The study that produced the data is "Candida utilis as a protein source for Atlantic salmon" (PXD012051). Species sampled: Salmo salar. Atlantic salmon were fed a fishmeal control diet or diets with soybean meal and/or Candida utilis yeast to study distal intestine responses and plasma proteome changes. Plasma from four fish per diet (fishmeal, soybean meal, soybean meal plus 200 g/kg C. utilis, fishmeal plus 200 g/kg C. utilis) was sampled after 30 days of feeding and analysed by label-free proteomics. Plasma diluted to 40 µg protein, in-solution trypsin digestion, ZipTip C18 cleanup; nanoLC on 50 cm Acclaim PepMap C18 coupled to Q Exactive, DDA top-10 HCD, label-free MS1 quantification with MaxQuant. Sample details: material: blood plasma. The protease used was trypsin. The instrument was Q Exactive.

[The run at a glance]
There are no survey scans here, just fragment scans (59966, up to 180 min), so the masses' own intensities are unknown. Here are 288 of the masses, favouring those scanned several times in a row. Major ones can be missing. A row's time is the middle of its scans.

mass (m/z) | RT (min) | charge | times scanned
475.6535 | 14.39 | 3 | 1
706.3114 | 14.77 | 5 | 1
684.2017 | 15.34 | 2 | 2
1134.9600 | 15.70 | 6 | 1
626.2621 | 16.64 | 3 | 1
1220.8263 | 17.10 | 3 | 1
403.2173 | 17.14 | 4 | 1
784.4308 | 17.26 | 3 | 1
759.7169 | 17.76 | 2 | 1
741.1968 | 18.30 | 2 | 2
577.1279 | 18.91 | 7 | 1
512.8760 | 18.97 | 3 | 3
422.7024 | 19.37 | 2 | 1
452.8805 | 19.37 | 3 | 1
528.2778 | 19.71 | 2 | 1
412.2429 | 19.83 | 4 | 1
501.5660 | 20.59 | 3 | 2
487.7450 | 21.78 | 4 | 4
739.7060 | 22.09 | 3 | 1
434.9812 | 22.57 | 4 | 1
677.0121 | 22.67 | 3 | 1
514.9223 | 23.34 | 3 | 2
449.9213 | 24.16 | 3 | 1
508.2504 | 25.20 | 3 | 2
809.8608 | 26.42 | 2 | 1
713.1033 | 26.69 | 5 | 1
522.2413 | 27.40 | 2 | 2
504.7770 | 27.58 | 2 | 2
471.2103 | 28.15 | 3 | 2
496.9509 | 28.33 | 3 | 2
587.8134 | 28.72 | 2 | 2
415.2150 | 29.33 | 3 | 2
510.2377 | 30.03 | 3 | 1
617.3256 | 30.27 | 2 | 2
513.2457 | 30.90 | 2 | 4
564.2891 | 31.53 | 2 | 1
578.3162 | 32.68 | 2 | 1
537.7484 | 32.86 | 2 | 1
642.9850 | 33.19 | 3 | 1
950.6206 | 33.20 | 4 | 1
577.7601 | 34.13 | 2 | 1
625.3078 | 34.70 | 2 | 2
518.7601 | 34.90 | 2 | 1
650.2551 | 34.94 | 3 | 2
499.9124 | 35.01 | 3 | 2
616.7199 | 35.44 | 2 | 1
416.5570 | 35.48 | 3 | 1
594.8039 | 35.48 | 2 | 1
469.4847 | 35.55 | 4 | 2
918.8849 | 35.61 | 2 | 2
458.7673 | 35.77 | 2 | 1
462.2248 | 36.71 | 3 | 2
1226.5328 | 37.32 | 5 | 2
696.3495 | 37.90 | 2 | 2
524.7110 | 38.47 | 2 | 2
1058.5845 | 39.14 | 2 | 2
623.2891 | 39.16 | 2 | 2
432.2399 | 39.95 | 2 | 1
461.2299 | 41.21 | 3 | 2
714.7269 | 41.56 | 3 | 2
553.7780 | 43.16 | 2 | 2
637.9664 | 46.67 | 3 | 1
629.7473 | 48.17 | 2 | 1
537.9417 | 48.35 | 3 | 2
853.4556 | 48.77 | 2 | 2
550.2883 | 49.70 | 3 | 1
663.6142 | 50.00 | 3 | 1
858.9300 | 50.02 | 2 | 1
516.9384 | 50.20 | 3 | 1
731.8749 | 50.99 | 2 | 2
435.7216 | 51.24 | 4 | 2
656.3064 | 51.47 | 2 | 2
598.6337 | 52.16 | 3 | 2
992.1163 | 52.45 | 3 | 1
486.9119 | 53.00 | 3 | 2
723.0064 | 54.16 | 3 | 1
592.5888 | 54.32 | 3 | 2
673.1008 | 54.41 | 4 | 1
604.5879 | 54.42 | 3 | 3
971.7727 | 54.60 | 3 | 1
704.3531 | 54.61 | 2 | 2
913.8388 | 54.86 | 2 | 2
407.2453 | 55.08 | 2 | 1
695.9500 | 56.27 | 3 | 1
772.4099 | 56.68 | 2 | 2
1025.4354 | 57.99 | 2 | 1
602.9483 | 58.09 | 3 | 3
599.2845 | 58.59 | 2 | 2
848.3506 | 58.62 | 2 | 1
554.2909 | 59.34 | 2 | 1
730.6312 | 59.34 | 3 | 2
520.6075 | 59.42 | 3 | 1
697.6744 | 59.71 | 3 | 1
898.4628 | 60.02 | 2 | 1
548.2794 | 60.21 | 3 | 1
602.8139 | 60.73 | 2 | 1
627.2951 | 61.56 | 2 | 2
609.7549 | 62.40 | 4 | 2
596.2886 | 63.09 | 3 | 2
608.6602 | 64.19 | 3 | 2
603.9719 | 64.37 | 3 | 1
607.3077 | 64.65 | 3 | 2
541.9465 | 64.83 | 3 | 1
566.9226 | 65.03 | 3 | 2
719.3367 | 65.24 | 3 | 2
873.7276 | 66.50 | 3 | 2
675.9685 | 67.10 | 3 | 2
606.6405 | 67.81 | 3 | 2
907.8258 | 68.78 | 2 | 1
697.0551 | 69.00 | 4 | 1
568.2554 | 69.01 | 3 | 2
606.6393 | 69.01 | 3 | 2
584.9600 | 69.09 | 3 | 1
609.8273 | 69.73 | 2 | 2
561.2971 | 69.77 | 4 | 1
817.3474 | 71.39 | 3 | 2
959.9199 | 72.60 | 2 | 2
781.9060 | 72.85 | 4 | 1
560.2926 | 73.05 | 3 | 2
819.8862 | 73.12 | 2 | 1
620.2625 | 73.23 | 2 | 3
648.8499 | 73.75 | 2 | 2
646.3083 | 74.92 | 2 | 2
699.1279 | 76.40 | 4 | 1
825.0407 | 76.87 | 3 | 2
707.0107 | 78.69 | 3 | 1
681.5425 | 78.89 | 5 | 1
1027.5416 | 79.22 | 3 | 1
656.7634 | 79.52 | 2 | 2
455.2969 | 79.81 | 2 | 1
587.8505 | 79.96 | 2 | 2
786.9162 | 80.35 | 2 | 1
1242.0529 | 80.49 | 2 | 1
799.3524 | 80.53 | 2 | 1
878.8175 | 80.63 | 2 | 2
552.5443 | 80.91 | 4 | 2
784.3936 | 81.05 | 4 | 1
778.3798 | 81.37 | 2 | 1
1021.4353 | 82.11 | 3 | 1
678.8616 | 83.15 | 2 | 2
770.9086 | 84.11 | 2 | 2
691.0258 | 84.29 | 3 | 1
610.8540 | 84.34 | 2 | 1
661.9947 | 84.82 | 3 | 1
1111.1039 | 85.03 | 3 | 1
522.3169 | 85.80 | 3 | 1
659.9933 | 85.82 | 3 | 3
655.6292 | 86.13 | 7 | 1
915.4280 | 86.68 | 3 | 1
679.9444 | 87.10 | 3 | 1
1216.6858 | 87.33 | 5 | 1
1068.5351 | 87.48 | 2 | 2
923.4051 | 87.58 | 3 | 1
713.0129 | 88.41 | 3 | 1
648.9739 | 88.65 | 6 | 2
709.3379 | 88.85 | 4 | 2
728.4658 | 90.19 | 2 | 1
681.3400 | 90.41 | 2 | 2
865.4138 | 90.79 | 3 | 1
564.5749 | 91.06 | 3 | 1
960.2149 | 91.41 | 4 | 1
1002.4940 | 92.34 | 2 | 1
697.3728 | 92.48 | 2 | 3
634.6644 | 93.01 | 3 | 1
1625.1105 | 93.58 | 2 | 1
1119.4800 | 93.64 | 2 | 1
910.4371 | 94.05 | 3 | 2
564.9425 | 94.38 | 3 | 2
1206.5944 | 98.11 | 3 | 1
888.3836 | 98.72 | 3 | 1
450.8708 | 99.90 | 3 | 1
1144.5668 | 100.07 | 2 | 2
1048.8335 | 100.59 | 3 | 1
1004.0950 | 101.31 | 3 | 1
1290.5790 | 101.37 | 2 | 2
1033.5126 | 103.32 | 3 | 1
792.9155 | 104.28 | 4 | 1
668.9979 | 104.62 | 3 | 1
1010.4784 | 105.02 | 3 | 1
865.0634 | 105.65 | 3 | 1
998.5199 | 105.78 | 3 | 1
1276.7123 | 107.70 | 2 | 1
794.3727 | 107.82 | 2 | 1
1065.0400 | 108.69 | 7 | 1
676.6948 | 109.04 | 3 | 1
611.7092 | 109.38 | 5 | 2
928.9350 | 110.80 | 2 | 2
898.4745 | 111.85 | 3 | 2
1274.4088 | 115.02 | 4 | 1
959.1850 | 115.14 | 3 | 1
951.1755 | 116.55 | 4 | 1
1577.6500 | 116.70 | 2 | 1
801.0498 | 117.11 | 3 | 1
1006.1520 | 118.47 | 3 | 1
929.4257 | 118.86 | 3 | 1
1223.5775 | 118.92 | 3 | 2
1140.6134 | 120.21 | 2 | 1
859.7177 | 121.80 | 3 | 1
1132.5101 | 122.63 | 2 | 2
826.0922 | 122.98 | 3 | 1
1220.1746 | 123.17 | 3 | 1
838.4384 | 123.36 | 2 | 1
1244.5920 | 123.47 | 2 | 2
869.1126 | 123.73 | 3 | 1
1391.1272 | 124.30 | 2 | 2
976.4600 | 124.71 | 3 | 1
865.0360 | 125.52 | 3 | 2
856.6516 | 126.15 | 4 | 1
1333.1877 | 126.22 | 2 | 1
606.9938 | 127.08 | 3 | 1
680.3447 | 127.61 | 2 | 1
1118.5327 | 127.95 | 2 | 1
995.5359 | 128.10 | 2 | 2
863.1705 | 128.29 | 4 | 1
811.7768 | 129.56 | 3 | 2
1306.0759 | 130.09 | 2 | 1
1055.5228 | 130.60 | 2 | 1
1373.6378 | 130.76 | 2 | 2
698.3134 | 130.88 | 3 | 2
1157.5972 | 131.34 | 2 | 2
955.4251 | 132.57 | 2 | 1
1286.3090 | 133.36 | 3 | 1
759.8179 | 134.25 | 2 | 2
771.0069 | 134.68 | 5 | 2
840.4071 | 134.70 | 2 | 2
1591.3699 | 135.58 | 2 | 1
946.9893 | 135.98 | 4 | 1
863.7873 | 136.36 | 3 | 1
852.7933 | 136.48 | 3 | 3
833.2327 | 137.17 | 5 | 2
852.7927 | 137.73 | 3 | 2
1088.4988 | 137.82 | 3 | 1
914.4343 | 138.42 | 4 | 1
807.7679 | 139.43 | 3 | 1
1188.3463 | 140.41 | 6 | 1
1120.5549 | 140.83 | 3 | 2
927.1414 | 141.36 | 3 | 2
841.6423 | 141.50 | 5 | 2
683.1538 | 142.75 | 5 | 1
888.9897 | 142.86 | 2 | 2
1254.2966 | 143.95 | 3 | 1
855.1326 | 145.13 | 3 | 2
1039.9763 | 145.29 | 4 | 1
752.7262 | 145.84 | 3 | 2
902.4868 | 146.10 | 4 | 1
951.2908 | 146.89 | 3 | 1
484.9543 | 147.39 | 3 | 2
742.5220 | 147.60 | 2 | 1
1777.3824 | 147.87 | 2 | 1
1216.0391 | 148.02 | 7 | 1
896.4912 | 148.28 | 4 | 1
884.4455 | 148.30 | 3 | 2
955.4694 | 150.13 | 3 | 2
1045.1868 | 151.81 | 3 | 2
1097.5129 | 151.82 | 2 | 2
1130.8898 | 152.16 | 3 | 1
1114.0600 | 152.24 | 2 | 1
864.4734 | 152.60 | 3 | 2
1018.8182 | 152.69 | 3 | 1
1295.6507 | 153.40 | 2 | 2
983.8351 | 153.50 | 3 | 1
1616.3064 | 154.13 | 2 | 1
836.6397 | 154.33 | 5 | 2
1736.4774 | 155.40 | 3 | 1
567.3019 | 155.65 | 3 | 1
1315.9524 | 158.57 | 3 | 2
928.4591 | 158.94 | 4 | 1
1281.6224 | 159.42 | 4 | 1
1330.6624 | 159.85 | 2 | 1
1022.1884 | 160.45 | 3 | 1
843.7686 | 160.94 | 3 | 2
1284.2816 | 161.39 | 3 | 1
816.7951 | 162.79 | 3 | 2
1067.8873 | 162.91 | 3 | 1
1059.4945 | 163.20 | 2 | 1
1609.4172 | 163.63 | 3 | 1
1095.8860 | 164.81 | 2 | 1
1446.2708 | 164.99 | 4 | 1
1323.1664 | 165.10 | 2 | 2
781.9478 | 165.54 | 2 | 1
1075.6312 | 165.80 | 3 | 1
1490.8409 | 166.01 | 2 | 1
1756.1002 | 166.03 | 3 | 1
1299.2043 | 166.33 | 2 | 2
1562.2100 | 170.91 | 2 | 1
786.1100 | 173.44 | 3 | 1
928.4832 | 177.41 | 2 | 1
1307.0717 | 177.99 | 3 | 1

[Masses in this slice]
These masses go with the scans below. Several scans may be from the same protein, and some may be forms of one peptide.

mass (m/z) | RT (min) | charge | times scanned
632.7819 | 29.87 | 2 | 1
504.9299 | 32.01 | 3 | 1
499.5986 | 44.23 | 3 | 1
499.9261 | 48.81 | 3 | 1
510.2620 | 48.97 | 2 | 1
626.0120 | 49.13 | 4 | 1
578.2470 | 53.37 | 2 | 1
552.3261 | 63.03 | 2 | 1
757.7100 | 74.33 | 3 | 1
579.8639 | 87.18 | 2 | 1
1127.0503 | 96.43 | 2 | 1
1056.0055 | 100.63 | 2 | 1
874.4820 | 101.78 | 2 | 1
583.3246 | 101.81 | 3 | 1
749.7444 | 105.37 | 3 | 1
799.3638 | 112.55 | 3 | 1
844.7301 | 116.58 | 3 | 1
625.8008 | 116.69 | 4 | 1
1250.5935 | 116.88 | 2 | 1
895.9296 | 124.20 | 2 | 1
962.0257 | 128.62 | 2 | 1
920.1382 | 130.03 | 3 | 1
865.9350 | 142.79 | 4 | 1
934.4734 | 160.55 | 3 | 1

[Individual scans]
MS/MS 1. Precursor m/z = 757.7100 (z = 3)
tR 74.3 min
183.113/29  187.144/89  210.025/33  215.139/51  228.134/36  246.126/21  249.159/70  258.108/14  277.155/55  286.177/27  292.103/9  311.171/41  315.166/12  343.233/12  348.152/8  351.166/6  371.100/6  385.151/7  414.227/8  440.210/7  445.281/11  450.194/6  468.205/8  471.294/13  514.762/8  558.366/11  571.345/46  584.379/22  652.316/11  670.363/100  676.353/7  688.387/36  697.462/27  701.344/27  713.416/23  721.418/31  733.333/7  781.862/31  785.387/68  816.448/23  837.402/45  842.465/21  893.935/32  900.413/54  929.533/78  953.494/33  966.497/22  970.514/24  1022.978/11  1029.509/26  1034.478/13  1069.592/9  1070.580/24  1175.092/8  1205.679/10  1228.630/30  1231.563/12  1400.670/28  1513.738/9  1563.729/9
Interpretation: LNGAEIC[Carbamidomethyl]IGDSLKDN[Deamidated]GINNPR
Confidence: confident, 98%
Lower-ranked matches: none
Peak annotations:
m/z 670.363: y6
m/z 785.387: y7
m/z 900.413: y8
m/z 514.762: y9^2
m/z 1228.630: y11
m/z 1400.670: y13
m/z 1513.738: y14
m/z 837.402: y15^2
m/z 893.935: y16^2
m/z 228.134: b2
m/z 468.205: b5-NH3
m/z 258.108: int. GAE

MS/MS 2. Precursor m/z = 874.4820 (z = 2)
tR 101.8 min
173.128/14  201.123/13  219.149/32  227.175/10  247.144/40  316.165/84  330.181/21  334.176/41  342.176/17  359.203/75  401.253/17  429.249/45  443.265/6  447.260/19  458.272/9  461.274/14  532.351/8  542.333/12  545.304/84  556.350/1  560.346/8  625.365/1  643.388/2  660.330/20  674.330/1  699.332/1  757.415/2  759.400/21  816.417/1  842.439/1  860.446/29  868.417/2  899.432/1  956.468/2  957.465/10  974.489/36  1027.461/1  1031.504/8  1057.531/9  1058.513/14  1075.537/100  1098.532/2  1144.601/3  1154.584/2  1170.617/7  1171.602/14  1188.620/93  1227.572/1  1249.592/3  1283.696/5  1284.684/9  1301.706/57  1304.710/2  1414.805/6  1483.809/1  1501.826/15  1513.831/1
Interpretation: VFSIIITNTVDSVPSR
Confidence: confident, 99%
Lower-ranked matches: none
Peak annotations:
m/z 359.203: y3
m/z 458.272: y4
m/z 545.304: y5
m/z 660.330: y6
m/z 759.400: y7
m/z 860.446: y8
m/z 974.489: y9
m/z 1075.537: y10
m/z 1188.620: y11
m/z 1301.706: y12
m/z 1501.826: y14
m/z 247.144: b2
m/z 334.176: b3
m/z 447.260: b4
m/z 560.346: b5
m/z 342.176: y3-NH3
m/z 842.439: y8-H2O
m/z 957.465: y9-NH3
m/z 1057.531: y10-H2O
m/z 1058.513: y10-NH3
m/z 1170.617: y11-H2O
m/z 1171.602: y11-NH3
m/z 1283.696: y12-H2O
m/z 1284.684: y12-NH3
m/z 1483.809: y14-H2O
m/z 316.165: b3-H2O
m/z 429.249: b4-H2O
m/z 542.333: b5-H2O
m/z 219.149: a2
m/z 532.351: a5
m/z 173.128: int. SI-CO
m/z 201.123: int. SI
m/z 227.175: int. II
m/z 461.274: int. FSII

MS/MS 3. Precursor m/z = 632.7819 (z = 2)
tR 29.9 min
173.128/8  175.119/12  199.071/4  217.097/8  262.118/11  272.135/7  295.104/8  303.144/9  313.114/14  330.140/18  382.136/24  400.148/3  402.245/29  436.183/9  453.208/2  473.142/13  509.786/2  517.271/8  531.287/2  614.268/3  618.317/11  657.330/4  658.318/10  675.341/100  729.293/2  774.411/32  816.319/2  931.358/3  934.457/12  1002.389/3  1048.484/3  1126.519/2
Interpretation: ESNC[Carbamidomethyl]VGTDLNR
Confidence: confident, 99%
Lower-ranked matches: none
Peak annotations:
m/z 175.119: y1
m/z 402.245: y3
m/z 517.271: y4
m/z 618.317: y5
m/z 675.341: y6
m/z 774.411: y7
m/z 1048.484: y9
m/z 272.135: y2-NH3
m/z 657.330: y6-H2O
m/z 658.318: y6-NH3
m/z 199.071: b2-H2O
m/z 313.114: b3-H2O
m/z 473.142: b4-H2O

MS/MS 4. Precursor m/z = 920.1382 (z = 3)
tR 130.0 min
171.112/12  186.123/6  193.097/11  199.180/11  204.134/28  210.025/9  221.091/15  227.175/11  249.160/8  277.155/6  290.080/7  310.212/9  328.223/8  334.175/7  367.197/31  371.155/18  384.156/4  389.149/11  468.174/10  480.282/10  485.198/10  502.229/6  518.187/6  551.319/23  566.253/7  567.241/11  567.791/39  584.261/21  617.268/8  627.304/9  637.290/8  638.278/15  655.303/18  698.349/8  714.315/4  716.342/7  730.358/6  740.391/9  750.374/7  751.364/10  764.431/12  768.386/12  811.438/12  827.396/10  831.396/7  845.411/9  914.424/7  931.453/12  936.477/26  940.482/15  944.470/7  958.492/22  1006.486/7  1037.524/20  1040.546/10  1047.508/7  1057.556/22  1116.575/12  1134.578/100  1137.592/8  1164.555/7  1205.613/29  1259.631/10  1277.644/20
Interpretation: LLTLC[Carbamidomethyl]EVEVYGYLAPTGDNVALYGK
Confidence: confident, 99%
Lower-ranked matches: none
Peak annotations:
m/z 204.134: y2
m/z 367.197: y3
m/z 480.282: y4
m/z 551.319: y5
m/z 764.431: y7
m/z 936.477: y9
m/z 1037.524: y10
m/z 1134.578: y11
m/z 567.791: y11^2
m/z 1205.613: y12
m/z 227.175: b2
m/z 328.223: b3
m/z 958.492: b8
m/z 1057.556: b9
m/z 1277.644: b11
m/z 186.123: y2-H2O
m/z 1116.575: y11-H2O
m/z 310.212: b3-H2O
m/z 811.438: b7-H2O
m/z 940.482: b8-H2O
m/z 1259.631: b11-H2O
m/z 199.180: a2
m/z 171.112: int. VA
m/z 193.097: int. YG-CO
m/z 221.091: int. YG
m/z 249.160: int. YL-CO
m/z 277.155: int. YL
m/z 290.080: int. C[Carbamidomethyl]E
m/z 334.175: int. GYL
m/z 371.155: int. PTGD
m/z 384.156: int. YGY
m/z 389.149: int. C[Carbamidomethyl]EV
m/z 485.198: int. PTGDN
m/z 502.229: int. LC[Carbamidomethyl]EV
m/z 518.187: int. C[Carbamidomethyl]EVE

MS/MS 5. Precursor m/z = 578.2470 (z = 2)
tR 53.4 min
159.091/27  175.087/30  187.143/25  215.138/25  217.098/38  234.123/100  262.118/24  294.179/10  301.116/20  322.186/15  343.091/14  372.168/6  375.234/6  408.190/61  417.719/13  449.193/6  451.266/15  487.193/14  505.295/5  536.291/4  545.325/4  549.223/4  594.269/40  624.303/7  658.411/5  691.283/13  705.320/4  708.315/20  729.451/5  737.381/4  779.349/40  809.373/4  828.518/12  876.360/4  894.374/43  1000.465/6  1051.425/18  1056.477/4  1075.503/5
Interpretation: NFDANWC[Carbamidomethyl]TK
Confidence: confident, 99%
Lower-ranked matches: none
Peak annotations:
m/z 408.190: y3
m/z 594.269: y4
m/z 708.315: y5
m/z 779.349: y6
m/z 894.374: y7
m/z 262.118: b2
m/z 691.283: y5-NH3
m/z 876.360: y7-H2O
m/z 234.123: a2
m/z 301.116: int. DAN
m/z 372.168: int. ANW
m/z 487.193: int. DANW
m/z 159.091: immonium W

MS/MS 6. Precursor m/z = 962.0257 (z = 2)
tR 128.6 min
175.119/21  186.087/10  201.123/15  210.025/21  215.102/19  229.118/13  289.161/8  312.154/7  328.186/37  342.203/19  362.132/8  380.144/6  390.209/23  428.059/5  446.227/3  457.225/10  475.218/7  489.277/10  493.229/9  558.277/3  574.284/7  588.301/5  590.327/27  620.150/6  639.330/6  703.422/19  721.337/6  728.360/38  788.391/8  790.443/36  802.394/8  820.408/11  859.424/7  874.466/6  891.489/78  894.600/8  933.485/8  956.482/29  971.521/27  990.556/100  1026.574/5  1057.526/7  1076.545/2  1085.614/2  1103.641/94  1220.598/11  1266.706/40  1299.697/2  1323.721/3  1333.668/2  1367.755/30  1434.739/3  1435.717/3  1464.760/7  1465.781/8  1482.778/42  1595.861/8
Interpretation: VDLLDTYIVTSITVTNR
Confidence: confident, 99%
Lower-ranked matches: none
Peak annotations:
m/z 175.119: y1
m/z 289.161: y2
m/z 390.209: y3
m/z 489.277: y4
m/z 590.327: y5
m/z 790.443: y7
m/z 891.489: y8
m/z 990.556: y9
m/z 1103.641: y10
m/z 1266.706: y11
m/z 1367.755: y12
m/z 1482.778: y13
m/z 1595.861: y14
m/z 215.102: b2
m/z 328.186: b3
m/z 820.408: b7
m/z 933.485: b8
m/z 874.466: y8-NH3
m/z 1464.760: y13-H2O
m/z 639.330: b6-H2O
m/z 802.394: b7-H2O
m/z 201.123: int. VT
m/z 229.118: int. DL
m/z 342.203: int. DLL
m/z 362.132: int. DTY-H2O
m/z 380.144: int. DTY
m/z 457.225: int. DLLD
m/z 493.229: int. LDTY

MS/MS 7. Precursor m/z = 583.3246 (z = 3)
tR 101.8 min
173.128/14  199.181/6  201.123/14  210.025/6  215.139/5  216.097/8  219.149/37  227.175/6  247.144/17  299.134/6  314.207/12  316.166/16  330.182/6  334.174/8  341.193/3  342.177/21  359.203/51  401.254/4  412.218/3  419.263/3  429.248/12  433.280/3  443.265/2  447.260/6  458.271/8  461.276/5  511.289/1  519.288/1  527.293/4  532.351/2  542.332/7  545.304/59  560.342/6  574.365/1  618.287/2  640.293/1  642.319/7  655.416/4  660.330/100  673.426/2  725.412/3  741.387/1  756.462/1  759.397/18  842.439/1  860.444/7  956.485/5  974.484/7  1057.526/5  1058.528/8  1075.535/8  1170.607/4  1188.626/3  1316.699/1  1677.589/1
Same neutral mass as scan 2, in a different charge state and at about the same time. Recurring here: that scan's y4, y5, y6, y7, y8, y9, y10 and y11.
Interpretation: VFSIIITNTVDSVPSR
Confidence: confident, 99%
Lower-ranked matches: none
Peak annotations:
m/z 359.203: y3
m/z 458.271: y4
m/z 545.304: y5
m/z 660.330: y6
m/z 759.397: y7
m/z 860.444: y8
m/z 974.484: y9
m/z 1075.535: y10
m/z 1188.626: y11
m/z 247.144: b2
m/z 334.174: b3
m/z 447.260: b4
m/z 560.342: b5
m/z 673.426: b6
m/z 341.193: y3-H2O
m/z 342.177: y3-NH3
m/z 527.293: y5-H2O
m/z 642.319: y6-H2O
m/z 741.387: y7-H2O
m/z 842.439: y8-H2O
m/z 956.485: y9-H2O
m/z 1057.526: y10-H2O
m/z 1170.607: y11-H2O
m/z 316.166: b3-H2O
m/z 429.248: b4-H2O
m/z 542.332: b5-H2O
m/z 655.416: b6-H2O
m/z 756.462: b7-H2O
m/z 219.149: a2
m/z 419.263: a4
m/z 532.351: a5
m/z 173.128: int. SI-CO
m/z 199.181: int. II-CO
m/z 201.123: int. SI
m/z 215.139: int. IT
m/z 216.097: int. TN
m/z 227.175: int. II
m/z 314.207: int. SII
m/z 461.276: int. FSII

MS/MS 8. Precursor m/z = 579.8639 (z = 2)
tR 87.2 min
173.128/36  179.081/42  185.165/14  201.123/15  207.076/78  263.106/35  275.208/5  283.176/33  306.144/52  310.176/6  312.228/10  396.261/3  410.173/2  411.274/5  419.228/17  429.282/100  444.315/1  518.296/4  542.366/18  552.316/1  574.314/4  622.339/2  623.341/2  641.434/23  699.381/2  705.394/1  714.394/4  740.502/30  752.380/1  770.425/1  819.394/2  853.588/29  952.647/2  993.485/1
Interpretation: [Carbamyl]-YVIVVIPGKK
Confidence: probable, 85%
Lower-ranked matches: none
Peak annotations:
m/z 275.208: y2
m/z 429.282: y4
m/z 542.366: y5
m/z 641.434: y6
m/z 740.502: y7
m/z 853.588: y8
m/z 952.647: y9
m/z 207.076: b1
m/z 306.144: b2
m/z 419.228: b3
m/z 518.296: b4
m/z 411.274: y4-H2O
m/z 179.081: a1
m/z 283.176: int. PGK
m/z 312.228: int. VIV
m/z 396.261: int. IPGK

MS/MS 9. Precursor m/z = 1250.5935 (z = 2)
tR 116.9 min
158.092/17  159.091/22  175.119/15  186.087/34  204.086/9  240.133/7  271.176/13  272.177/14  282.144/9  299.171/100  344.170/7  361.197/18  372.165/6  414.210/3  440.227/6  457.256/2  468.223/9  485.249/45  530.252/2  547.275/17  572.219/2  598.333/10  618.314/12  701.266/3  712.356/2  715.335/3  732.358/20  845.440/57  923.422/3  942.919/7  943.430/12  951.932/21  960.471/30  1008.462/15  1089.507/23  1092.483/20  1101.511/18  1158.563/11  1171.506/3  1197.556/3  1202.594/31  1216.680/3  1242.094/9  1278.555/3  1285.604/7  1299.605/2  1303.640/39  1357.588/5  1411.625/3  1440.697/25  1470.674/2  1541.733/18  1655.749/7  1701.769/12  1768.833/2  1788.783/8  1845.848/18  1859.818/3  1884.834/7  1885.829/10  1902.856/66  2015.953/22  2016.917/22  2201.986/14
Interpretation: NAIWIGGSC[Carbamidomethyl]THTLEDINAWWR
Confidence: confident, 99%
Lower-ranked matches: none
Peak annotations:
m/z 175.119: y1
m/z 361.197: y2
m/z 547.275: y3
m/z 618.314: y4
m/z 732.358: y5
m/z 845.440: y6
m/z 960.471: y7
m/z 1089.507: y8
m/z 1202.594: y9
m/z 1303.640: y10
m/z 1440.697: y11
m/z 1541.733: y12
m/z 1701.769: y13
m/z 1845.848: y15
m/z 923.422: y15^2
m/z 1902.856: y16
m/z 951.932: y16^2
m/z 2015.953: y17
m/z 1008.462: y17^2
m/z 1101.511: y18^2
m/z 186.087: b2
m/z 299.171: b3
m/z 485.249: b4
m/z 598.333: b5
m/z 1197.556: b11
m/z 1655.749: b15
m/z 1768.833: b16
m/z 344.170: y2-NH3
m/z 530.252: y3-NH3
m/z 715.335: y5-NH3
m/z 943.430: y7-NH3
m/z 1884.834: y16-H2O
m/z 1885.829: y16-NH3
m/z 942.919: y16-H2O^2
m/z 282.144: b3-NH3
m/z 468.223: b4-NH3
m/z 158.092: a2
m/z 271.176: a3
m/z 457.256: a4
m/z 1242.094: parent-NH3^2
m/z 372.165: int. NAW
m/z 414.210: int. WIGG
m/z 159.091: immonium W

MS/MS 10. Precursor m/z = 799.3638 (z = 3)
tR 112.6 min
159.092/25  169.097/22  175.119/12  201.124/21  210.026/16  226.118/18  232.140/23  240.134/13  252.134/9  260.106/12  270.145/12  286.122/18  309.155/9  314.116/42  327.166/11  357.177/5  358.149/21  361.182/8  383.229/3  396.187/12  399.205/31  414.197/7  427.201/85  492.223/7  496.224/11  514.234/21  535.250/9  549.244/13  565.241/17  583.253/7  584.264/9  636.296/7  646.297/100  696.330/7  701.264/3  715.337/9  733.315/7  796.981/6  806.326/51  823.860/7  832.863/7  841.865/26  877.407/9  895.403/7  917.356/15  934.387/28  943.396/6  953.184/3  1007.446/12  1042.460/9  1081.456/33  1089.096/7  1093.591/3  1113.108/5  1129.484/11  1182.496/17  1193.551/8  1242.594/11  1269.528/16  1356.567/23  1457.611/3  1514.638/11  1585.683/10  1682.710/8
Interpretation: C[Pyro-carbamidomethyl]AVISSIPAGTSSTFQC[Carbamidomethyl]PGMEGR
Confidence: likely, 70%
Lower-ranked matches: none
Peak annotations:
m/z 175.119: y1
m/z 232.140: y2
m/z 361.182: y3
m/z 492.223: y4
m/z 549.244: y5
m/z 646.297: y6
m/z 806.326: y7
m/z 934.387: y8
m/z 1081.456: y9
m/z 1182.496: y10
m/z 1269.528: y11
m/z 1356.567: y12
m/z 1457.611: y13
m/z 1514.638: y14
m/z 1585.683: y15
m/z 1682.710: y16
m/z 841.865: y16^2
m/z 314.116: b3
m/z 427.201: b4
m/z 514.234: b5
m/z 917.356: y8-NH3
m/z 832.863: y16-H2O^2
m/z 496.224: b5-H2O
m/z 583.253: b6-H2O
m/z 286.122: a3
m/z 399.205: a4
m/z 169.097: int. PA
m/z 201.124: int. IS
m/z 226.118: int. PAG
m/z 327.166: int. PAGT
m/z 414.197: int. PAGTS

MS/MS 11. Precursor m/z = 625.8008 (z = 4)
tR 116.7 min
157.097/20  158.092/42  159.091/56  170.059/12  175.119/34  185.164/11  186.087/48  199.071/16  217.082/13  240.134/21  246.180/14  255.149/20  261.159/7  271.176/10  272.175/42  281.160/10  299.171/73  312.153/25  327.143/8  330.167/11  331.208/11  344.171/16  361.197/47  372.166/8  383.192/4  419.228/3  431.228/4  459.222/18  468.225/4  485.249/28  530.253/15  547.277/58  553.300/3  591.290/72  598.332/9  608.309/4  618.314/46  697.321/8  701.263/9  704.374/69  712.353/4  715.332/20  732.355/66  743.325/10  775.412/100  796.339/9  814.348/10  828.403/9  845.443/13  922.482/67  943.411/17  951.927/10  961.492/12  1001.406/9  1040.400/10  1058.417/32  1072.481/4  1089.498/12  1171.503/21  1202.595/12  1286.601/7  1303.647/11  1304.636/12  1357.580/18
Same neutral mass as scan 9, in a different charge state and at about the same time. Recurring here: scan 9's y3, y4, y5, y6, y8, y9, y10 and y16^2.
Interpretation: NAIWIGGSC[Carbamidomethyl]THTLEDINAWWR
Confidence: confident, 99%
Lower-ranked matches: none
Peak annotations:
m/z 175.119: y1
m/z 361.197: y2
m/z 547.277: y3
m/z 618.314: y4
m/z 732.355: y5
m/z 845.443: y6
m/z 1089.498: y8
m/z 1202.595: y9
m/z 1303.647: y10
m/z 951.927: y16^2
m/z 186.087: b2
m/z 299.171: b3
m/z 485.249: b4
m/z 598.332: b5
m/z 344.171: y2-NH3
m/z 530.253: y3-NH3
m/z 715.332: y5-NH3
m/z 1072.481: y8-NH3
m/z 943.411: y16-NH3^2
m/z 281.160: b3-H2O
m/z 468.225: b4-NH3
m/z 158.092: a2
m/z 271.176: a3
m/z 372.166: int. NAW
m/z 159.091: immonium W
Probable co-eluting peptide: ESLFAIMEVGR/2 at m/z 626.32, with b2 217.082, b3 330.167, y3 331.208, y5 591.290, y6 704.374, y7 775.412, y8 922.482

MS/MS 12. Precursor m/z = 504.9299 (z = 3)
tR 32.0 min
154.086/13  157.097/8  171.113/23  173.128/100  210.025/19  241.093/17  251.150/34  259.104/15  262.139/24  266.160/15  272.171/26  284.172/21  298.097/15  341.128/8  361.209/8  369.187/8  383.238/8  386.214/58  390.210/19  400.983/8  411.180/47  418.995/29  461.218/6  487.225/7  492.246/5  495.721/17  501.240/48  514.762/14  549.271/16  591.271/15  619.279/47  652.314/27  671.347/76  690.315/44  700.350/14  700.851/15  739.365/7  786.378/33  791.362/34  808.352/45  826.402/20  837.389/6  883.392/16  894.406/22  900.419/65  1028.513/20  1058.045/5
Interpretation: IGNSLKNN[Deamidated]GIDNPR
Confidence: confident, 98%
Lower-ranked matches: none
Peak annotations:
m/z 272.171: y2
m/z 386.214: y3
m/z 501.240: y4
m/z 671.347: y6
m/z 786.378: y7
m/z 900.419: y8
m/z 1028.513: y9
m/z 514.762: y9^2
m/z 700.350: y13^2
m/z 171.113: b2
m/z 369.187: y3-NH3
m/z 883.392: y8-NH3
m/z 241.093: int. GNS-H2O
m/z 259.104: int. GNS
m/z 700.851: y13^2+i

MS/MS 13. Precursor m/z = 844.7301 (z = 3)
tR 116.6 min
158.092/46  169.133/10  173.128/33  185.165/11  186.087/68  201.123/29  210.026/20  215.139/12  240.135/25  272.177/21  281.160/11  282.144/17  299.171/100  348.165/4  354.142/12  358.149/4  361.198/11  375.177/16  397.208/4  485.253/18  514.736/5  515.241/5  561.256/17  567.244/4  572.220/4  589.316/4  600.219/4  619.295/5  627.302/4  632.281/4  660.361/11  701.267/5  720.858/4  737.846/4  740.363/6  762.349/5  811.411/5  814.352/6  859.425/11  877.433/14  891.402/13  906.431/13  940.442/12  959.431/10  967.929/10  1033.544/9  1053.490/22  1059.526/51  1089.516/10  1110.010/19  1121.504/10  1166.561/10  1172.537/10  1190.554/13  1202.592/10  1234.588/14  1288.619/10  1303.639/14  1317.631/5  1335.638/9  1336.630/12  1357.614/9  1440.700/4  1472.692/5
Compared with scan 11, the neutral mass is about 31.99 Da heavier. Recurring here: scan 11's b2, b3, b4 and y2. Moved by the same mass, divided by the ion's charge: that scan's y6 to 877.433, y8 to 1121.504, y9 to 1234.588, y10 to 1335.638, y16^2 to 967.929.
Interpretation: NAIWIGGSC[Carbamidomethyl]THTLEDINAW[Dioxidation]WR
Confidence: likely, 80%
Lower-ranked matches: none
Peak annotations:
m/z 361.198: y2
m/z 877.433: y6
m/z 1121.504: y8
m/z 561.256: y8^2
m/z 1234.588: y9
m/z 1335.638: y10
m/z 1472.692: y11
m/z 967.929: y16^2
m/z 186.087: b2
m/z 299.171: b3
m/z 485.253: b4
m/z 959.431: b9
m/z 1317.631: y10-H2O
m/z 281.160: b3-H2O
m/z 282.144: b3-NH3
m/z 762.349: b14-NH3^2
m/z 158.092: a2
m/z 215.139: int. TL
m/z 1336.630: y10+i

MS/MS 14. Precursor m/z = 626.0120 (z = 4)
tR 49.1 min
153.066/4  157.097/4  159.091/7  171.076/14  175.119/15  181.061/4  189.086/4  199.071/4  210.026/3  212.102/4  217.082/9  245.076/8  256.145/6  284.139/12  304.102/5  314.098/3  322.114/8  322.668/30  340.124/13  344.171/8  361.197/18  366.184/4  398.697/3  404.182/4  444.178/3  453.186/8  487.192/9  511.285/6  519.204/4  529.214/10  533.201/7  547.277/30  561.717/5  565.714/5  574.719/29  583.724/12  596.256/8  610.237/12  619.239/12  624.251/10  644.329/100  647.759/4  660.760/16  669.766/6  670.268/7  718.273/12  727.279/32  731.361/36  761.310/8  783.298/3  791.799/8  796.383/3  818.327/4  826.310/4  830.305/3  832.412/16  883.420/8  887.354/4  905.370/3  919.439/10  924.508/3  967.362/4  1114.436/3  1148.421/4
Interpretation: DSHFHHGSC[Carbamidomethyl]TATDESTSPWWR
Confidence: confident, 99%
Lower-ranked matches: none
Peak annotations:
m/z 175.119: y1
m/z 361.197: y2
m/z 547.277: y3
m/z 644.329: y4
m/z 322.668: y4^2
m/z 731.361: y5
m/z 366.184: y5^2
m/z 832.412: y6
m/z 919.439: y7
m/z 340.124: b3
m/z 487.192: b4
m/z 624.251: b5
m/z 761.310: b6
m/z 818.327: b7
m/z 905.370: b8
m/z 453.186: b8^2
m/z 533.201: b9^2
m/z 583.724: b10^2
m/z 619.239: b11^2
m/z 669.766: b12^2
m/z 727.279: b13^2
m/z 791.799: b14^2
m/z 344.171: y2-NH3
m/z 322.114: b3-H2O
m/z 887.354: b8-H2O
m/z 444.178: b8-H2O^2
m/z 1148.421: b10-H2O
m/z 574.719: b10-H2O^2
m/z 610.237: b11-H2O^2
m/z 660.760: b12-H2O^2
m/z 718.273: b13-H2O^2
m/z 826.310: b15-H2O^2
m/z 596.256: a5
m/z 171.076: int. ST-H2O
m/z 189.086: int. ST
m/z 199.071: int. TD-H2O
m/z 217.082: int. TD
m/z 245.076: int. DE
m/z 256.145: int. PW-CO
m/z 284.139: int. PW
m/z 159.091: immonium W
m/z 670.268: b12^2+i

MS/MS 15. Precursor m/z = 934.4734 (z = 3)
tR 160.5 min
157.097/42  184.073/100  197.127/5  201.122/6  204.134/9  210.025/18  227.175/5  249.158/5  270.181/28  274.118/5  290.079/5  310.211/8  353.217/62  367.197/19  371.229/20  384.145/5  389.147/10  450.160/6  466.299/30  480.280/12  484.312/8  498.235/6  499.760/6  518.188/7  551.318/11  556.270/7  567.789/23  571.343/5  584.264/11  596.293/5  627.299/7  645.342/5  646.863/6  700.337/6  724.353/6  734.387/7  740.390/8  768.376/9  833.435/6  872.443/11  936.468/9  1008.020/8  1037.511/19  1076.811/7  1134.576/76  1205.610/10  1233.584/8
Against scan 4, this peptide measures about 43.01 Da heavier. Shared peaks include that scan's y2, y3, y4, y5, y9, y11, y11^2 and y12. Shifted by that mass: scan 4's b2 to 270.181, b3 to 371.229.
Interpretation: [Carbamyl]-LLTLC[Carbamidomethyl]EVEVYGYLAPTGDNVALYGK
Confidence: probable, 90%
Lower-ranked matches: none
Peak annotations:
m/z 204.134: y2
m/z 367.197: y3
m/z 480.280: y4
m/z 551.318: y5
m/z 936.468: y9
m/z 1134.576: y11
m/z 567.789: y11^2
m/z 1205.610: y12
m/z 157.097: b1
m/z 270.181: b2
m/z 371.229: b3
m/z 484.312: b4
m/z 872.443: b7
m/z 353.217: b3-H2O
m/z 466.299: b4-H2O
m/z 290.079: int. C[Carbamidomethyl]E
m/z 389.147: int. C[Carbamidomethyl]EV
m/z 518.188: int. C[Carbamidomethyl]EVE
m/z 584.264: int. PTGDNV

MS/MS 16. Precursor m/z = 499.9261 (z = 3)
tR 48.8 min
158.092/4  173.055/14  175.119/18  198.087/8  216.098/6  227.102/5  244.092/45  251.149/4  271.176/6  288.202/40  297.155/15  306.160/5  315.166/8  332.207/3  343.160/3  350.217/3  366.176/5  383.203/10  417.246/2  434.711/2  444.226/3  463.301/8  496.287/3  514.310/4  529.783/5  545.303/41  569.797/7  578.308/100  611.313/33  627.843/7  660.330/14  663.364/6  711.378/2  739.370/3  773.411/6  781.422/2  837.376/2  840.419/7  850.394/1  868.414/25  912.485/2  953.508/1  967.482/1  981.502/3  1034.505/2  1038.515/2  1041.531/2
Interpretation: GDAVPERLN[Deamidated]GAEIR
Confidence: confident, 99%
Lower-ranked matches: none
Peak annotations:
m/z 175.119: y1
m/z 288.202: y2
m/z 417.246: y3
m/z 545.303: y5
m/z 660.330: y6
m/z 773.411: y7
m/z 529.783: y9^2
m/z 578.308: y10^2
m/z 627.843: y11^2
m/z 663.364: y12^2
m/z 173.055: b2
m/z 244.092: b3
m/z 343.160: b4
m/z 158.092: y1-NH3
m/z 271.176: y2-NH3
m/z 912.485: y8-NH3
m/z 1041.531: y9-NH3
m/z 569.797: y10-NH3^2
m/z 216.098: a3
m/z 315.166: a4
m/z 227.102: int. PE
m/z 383.203: int. PER
m/z 496.287: int. PERL
m/z 611.313: int. PERLN[Deamidated]

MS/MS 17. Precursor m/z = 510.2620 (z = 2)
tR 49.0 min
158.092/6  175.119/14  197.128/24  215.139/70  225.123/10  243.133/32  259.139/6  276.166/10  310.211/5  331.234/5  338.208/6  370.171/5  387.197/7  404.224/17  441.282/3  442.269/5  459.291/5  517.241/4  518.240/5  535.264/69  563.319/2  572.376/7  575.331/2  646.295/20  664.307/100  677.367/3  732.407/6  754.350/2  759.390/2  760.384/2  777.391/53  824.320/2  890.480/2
Interpretation: ELIEMQTR
Confidence: confident, 99%
Lower-ranked matches: none
Peak annotations:
m/z 175.119: y1
m/z 276.166: y2
m/z 404.224: y3
m/z 535.264: y4
m/z 664.307: y5
m/z 777.391: y6
m/z 890.480: y7
m/z 243.133: b2
m/z 158.092: y1-NH3
m/z 259.139: y2-NH3
m/z 387.197: y3-NH3
m/z 518.240: y4-NH3
m/z 646.295: y5-H2O
m/z 225.123: b2-H2O
m/z 338.208: b3-H2O
m/z 215.139: a2

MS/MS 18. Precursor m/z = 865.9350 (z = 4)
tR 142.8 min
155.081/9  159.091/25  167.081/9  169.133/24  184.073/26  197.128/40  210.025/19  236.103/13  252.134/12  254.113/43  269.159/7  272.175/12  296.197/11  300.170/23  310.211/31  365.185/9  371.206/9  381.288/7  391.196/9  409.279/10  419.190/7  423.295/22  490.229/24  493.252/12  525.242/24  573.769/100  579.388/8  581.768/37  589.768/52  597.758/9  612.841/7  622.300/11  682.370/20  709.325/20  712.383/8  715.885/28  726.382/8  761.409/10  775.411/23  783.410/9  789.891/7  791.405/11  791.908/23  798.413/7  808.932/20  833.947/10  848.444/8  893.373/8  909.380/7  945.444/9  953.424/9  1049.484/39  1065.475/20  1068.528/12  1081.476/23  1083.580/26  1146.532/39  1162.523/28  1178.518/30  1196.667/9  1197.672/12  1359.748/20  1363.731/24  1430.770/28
Interpretation: no reliable match

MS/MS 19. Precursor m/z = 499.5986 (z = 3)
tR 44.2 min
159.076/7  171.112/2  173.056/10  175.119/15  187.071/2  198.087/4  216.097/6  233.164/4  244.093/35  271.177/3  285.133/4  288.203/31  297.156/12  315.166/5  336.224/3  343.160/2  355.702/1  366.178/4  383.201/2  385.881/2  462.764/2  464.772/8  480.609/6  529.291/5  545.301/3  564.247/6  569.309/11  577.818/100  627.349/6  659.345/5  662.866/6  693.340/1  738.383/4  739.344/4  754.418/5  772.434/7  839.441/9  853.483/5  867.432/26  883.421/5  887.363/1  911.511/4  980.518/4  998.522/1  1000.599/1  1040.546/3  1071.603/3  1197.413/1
Relative to scan 16, the neutral mass is about 0.98 Da lighter. Shared peaks include that scan's b2, b3, b4, y1, y2 and y5. Moved by the same mass, divided by the ion's charge: that scan's y6 to 659.345, y7 to 772.434, y9^2 to 529.291, y10^2 to 577.818, y11^2 to 627.349.
Interpretation: GDAVPERLNGAEIR
Confidence: confident, 99%
Lower-ranked matches: none
Peak annotations:
m/z 175.119: y1
m/z 288.203: y2
m/z 545.301: y5
m/z 659.345: y6
m/z 772.434: y7
m/z 464.772: y8^2
m/z 529.291: y9^2
m/z 577.818: y10^2
m/z 627.349: y11^2
m/z 662.866: y12^2
m/z 173.056: b2
m/z 244.093: b3
m/z 343.160: b4
m/z 271.177: y2-NH3
m/z 754.418: y7-H2O
m/z 911.511: y8-NH3
m/z 1040.546: y9-NH3
m/z 569.309: y10-NH3^2
m/z 216.097: a3
m/z 315.166: a4
m/z 159.076: int. DA-CO
m/z 171.112: int. AV
m/z 187.071: int. DA
m/z 383.201: int. PER

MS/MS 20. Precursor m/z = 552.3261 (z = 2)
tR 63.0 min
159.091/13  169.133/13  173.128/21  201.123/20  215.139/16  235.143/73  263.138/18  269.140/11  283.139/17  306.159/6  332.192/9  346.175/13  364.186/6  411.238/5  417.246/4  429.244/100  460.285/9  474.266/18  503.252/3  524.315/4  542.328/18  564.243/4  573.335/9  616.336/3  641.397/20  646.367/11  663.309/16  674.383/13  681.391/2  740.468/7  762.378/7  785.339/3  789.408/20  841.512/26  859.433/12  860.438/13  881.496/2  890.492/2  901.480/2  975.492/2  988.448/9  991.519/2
Interpretation: YVTVVLPGQK
Confidence: confident, 99%
Lower-ranked matches: none
Peak annotations:
m/z 332.192: y3
m/z 429.244: y4
m/z 542.328: y5
m/z 641.397: y6
m/z 740.468: y7
m/z 841.512: y8
m/z 263.138: b2
m/z 364.186: b3
m/z 346.175: b3-H2O
m/z 235.143: a2
m/z 173.128: int. VT-CO
m/z 201.123: int. VT
m/z 283.139: int. PGQ

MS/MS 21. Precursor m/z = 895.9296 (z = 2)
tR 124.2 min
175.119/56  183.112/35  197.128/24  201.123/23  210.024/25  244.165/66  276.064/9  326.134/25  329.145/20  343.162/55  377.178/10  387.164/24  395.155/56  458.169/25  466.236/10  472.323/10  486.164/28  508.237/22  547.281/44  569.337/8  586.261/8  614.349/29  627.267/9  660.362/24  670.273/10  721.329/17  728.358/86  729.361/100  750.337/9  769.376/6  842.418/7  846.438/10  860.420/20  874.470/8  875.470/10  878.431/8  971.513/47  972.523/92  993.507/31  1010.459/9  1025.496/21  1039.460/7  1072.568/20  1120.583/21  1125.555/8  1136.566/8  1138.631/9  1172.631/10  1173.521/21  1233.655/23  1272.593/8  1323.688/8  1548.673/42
Interpretation: unknown

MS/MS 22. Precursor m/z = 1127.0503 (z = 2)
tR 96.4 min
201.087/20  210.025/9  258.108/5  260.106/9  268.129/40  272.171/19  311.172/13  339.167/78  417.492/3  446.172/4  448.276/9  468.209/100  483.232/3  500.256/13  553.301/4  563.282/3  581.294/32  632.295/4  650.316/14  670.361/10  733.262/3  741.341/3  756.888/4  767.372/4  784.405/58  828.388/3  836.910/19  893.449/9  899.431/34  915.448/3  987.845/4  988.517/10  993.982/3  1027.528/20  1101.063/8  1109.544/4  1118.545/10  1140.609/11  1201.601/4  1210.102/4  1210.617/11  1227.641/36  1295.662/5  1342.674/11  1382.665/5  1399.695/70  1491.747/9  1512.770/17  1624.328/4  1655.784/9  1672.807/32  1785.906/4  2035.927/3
Interpretation: LN[Ammonia-loss]GAEIC[Carbamidomethyl]IGDSLKDNGINNPR
Confidence: likely, 70%
Lower-ranked matches: none
Peak annotations:
m/z 272.171: y2
m/z 500.256: y4
m/z 670.361: y6
m/z 784.405: y7
m/z 899.431: y8
m/z 1027.528: y9
m/z 1140.609: y10
m/z 1227.641: y11
m/z 1342.674: y12
m/z 1399.695: y13
m/z 1512.770: y14
m/z 756.888: y14^2
m/z 1672.807: y15
m/z 836.910: y15^2
m/z 1785.906: y16
m/z 893.449: y16^2
m/z 268.129: b3
m/z 339.167: b4
m/z 468.209: b5
m/z 581.294: b6
m/z 483.232: y4-NH3
m/z 767.372: y7-NH3
m/z 1210.617: y11-NH3
m/z 1382.665: y13-NH3
m/z 1655.784: y15-NH3
m/z 828.388: y15-NH3^2
m/z 563.282: b6-H2O
m/z 311.172: a4
m/z 553.301: a6
m/z 1118.545: parent-NH3^2
m/z 201.087: int. AE
m/z 258.108: int. GAE
m/z 446.172: int. C[Carbamidomethyl]IGD

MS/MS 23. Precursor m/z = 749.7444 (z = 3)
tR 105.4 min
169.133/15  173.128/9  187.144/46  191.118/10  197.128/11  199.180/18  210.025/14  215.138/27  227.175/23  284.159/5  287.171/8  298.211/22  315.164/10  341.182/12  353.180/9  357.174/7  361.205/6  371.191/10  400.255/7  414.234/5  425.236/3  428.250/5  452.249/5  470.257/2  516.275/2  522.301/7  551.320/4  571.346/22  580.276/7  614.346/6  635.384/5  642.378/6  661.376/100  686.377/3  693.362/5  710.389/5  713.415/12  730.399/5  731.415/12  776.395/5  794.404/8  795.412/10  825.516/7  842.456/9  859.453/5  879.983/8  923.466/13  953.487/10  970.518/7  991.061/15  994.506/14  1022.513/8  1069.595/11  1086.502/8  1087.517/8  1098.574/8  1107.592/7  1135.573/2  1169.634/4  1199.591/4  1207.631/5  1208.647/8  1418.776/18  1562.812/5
Interpretation: TISSVPVGSPLTLAFDPGFKGR isolated at M+1
Confidence: probable, 90%
Lower-ranked matches: none
Peak annotations:
m/z 661.376: y6
m/z 776.395: y7
m/z 923.466: y8
m/z 994.506: y9
m/z 1107.592: y10
m/z 1208.647: y11
m/z 1418.776: y13
m/z 1562.812: y15
m/z 879.983: y17^2
m/z 215.138: b2
m/z 197.128: b2-H2O
m/z 284.159: b3-H2O
m/z 371.191: b4-H2O
m/z 470.257: b5-H2O
m/z 187.144: a2
m/z 341.182: int. PVGS
m/z 551.320: int. PVGSPL

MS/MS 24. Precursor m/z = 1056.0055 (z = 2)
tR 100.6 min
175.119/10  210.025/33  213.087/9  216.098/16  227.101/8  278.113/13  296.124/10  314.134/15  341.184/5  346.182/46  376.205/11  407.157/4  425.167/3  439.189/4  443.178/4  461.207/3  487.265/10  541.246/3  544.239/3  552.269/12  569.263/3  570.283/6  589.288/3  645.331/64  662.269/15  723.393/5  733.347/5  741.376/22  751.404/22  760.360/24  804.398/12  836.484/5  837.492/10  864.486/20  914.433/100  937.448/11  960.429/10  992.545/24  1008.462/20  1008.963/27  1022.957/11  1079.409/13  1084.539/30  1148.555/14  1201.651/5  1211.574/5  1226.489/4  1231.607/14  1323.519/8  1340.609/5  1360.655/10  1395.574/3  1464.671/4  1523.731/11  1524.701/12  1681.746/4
Interpretation: ATQSSLYEFGIPGN[Deamidated]AIDGNR
Confidence: confident, 99%
Lower-ranked matches: none
Peak annotations:
m/z 175.119: y1
m/z 346.182: y3
m/z 461.207: y4
m/z 645.331: y6
m/z 760.360: y7
m/z 914.433: y9
m/z 1084.539: y11
m/z 1231.607: y12
m/z 1360.655: y13
m/z 1523.731: y14
m/z 570.283: b6-H2O
m/z 733.347: b7-H2O
m/z 216.098: int. QS

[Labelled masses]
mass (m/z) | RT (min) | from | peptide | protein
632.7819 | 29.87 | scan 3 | ESNC[Carbamidomethyl]VGTDLNR | Carboxypeptidase B2 (A0A1S3MQX7)
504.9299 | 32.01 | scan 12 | IGNSLKNN[Deamidated]GIDNPR | a variant or close relative of Uncharacterized protein isoform X1 (A0A1S3NSH8)
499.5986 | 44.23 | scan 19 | GDAVPERLNGAEIR | Uncharacterized protein isoform X1 (A0A1S3NSH8)
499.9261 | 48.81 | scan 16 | GDAVPERLN[Deamidated]GAEIR | Uncharacterized protein isoform X1 (A0A1S3NSH8)
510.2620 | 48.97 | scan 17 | ELIEMQTR | Carboxypeptidase B2 (A0A1S3MQX7)
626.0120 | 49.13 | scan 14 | DSHFHHGSC[Carbamidomethyl]TATDESTSPWWR | Uncharacterized protein isoform X1 (A0A1S3NSH8)
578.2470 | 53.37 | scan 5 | NFDANWC[Carbamidomethyl]TK | Carboxypeptidase B2 (A0A1S3MQX7)
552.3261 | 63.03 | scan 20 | YVTVVLPGQK | a variant or close relative of Uncharacterized protein isoform X1 (A0A1S3NSH8)
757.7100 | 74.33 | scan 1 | LNGAEIC[Carbamidomethyl]IGDSLKDN[Deamidated]GINNPR | Uncharacterized protein isoform X1 (A0A1S3NSH8)
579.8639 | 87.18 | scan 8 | [Carbamyl]-YVIVVIPGKK | Uncharacterized protein isoform X1 (A0A1S3NSH8)
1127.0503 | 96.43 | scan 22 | LN[Ammonia-loss]GAEIC[Carbamidomethyl]IGDSLKDNGINNPR (uncertain) | Uncharacterized protein isoform X1 (A0A1S3NSH8), if the peptide is right
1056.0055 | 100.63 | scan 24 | ATQSSLYEFGIPGN[Deamidated]AIDGNR | Uncharacterized protein isoform X1 (A0A1S3NSH8)
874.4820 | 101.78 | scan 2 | VFSIIITNTVDSVPSR | Uncharacterized protein isoform X1 (A0A1S3NSH8)
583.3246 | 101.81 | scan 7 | VFSIIITNTVDSVPSR | Uncharacterized protein isoform X1 (A0A1S3NSH8)
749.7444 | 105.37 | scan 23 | TISSVPVGSPLTLAFDPGFKGR isolated at M+1 | a variant or close relative of Uncharacterized protein isoform X1 (A0A1S3NSH8)
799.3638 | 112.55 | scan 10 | C[Pyro-carbamidomethyl]AVISSIPAGTSSTFQC[Carbamidomethyl]PGMEGR (uncertain) | a variant or close relative of Uncharacterized protein isoform X1 (A0A1S3NSH8), if the peptide is right
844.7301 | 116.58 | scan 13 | NAIWIGGSC[Carbamidomethyl]THTLEDINAW[Dioxidation]WR (uncertain) | Uncharacterized protein isoform X1 (A0A1S3NSH8), if the peptide is right
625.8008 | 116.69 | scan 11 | NAIWIGGSC[Carbamidomethyl]THTLEDINAWWR | Uncharacterized protein isoform X1 (A0A1S3NSH8)
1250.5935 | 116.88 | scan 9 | NAIWIGGSC[Carbamidomethyl]THTLEDINAWWR | Uncharacterized protein isoform X1 (A0A1S3NSH8)
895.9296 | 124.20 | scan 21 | unlabelled | -
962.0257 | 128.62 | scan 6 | VDLLDTYIVTSITVTNR | Uncharacterized protein isoform X1 (A0A1S3NSH8)
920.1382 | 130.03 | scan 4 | LLTLC[Carbamidomethyl]EVEVYGYLAPTGDNVALYGK | Uncharacterized protein isoform X1 (A0A1S3NSH8)
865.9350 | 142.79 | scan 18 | unlabelled | -
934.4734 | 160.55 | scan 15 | [Carbamyl]-LLTLC[Carbamidomethyl]EVEVYGYLAPTGDNVALYGK | Uncharacterized protein isoform X1 (A0A1S3NSH8)

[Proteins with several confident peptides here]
- Scans 1, 2, 4, 6, 7, 8, 9, 11, 12, 14, 15, 16, 19, 20, 23 and 24: 12 peptides of Uncharacterized protein isoform X1 (LOC106581121, A0A1S3NSH8) or of its close relatives. Scans 10, 13 and 22 may belong here too.
- Scans 3, 5 and 17: 3 peptides of Carboxypeptidase B2 (LOC106574315, A0A1S3MQX7). These scans cover residues 101-108 and 249-268 of its 427 residues.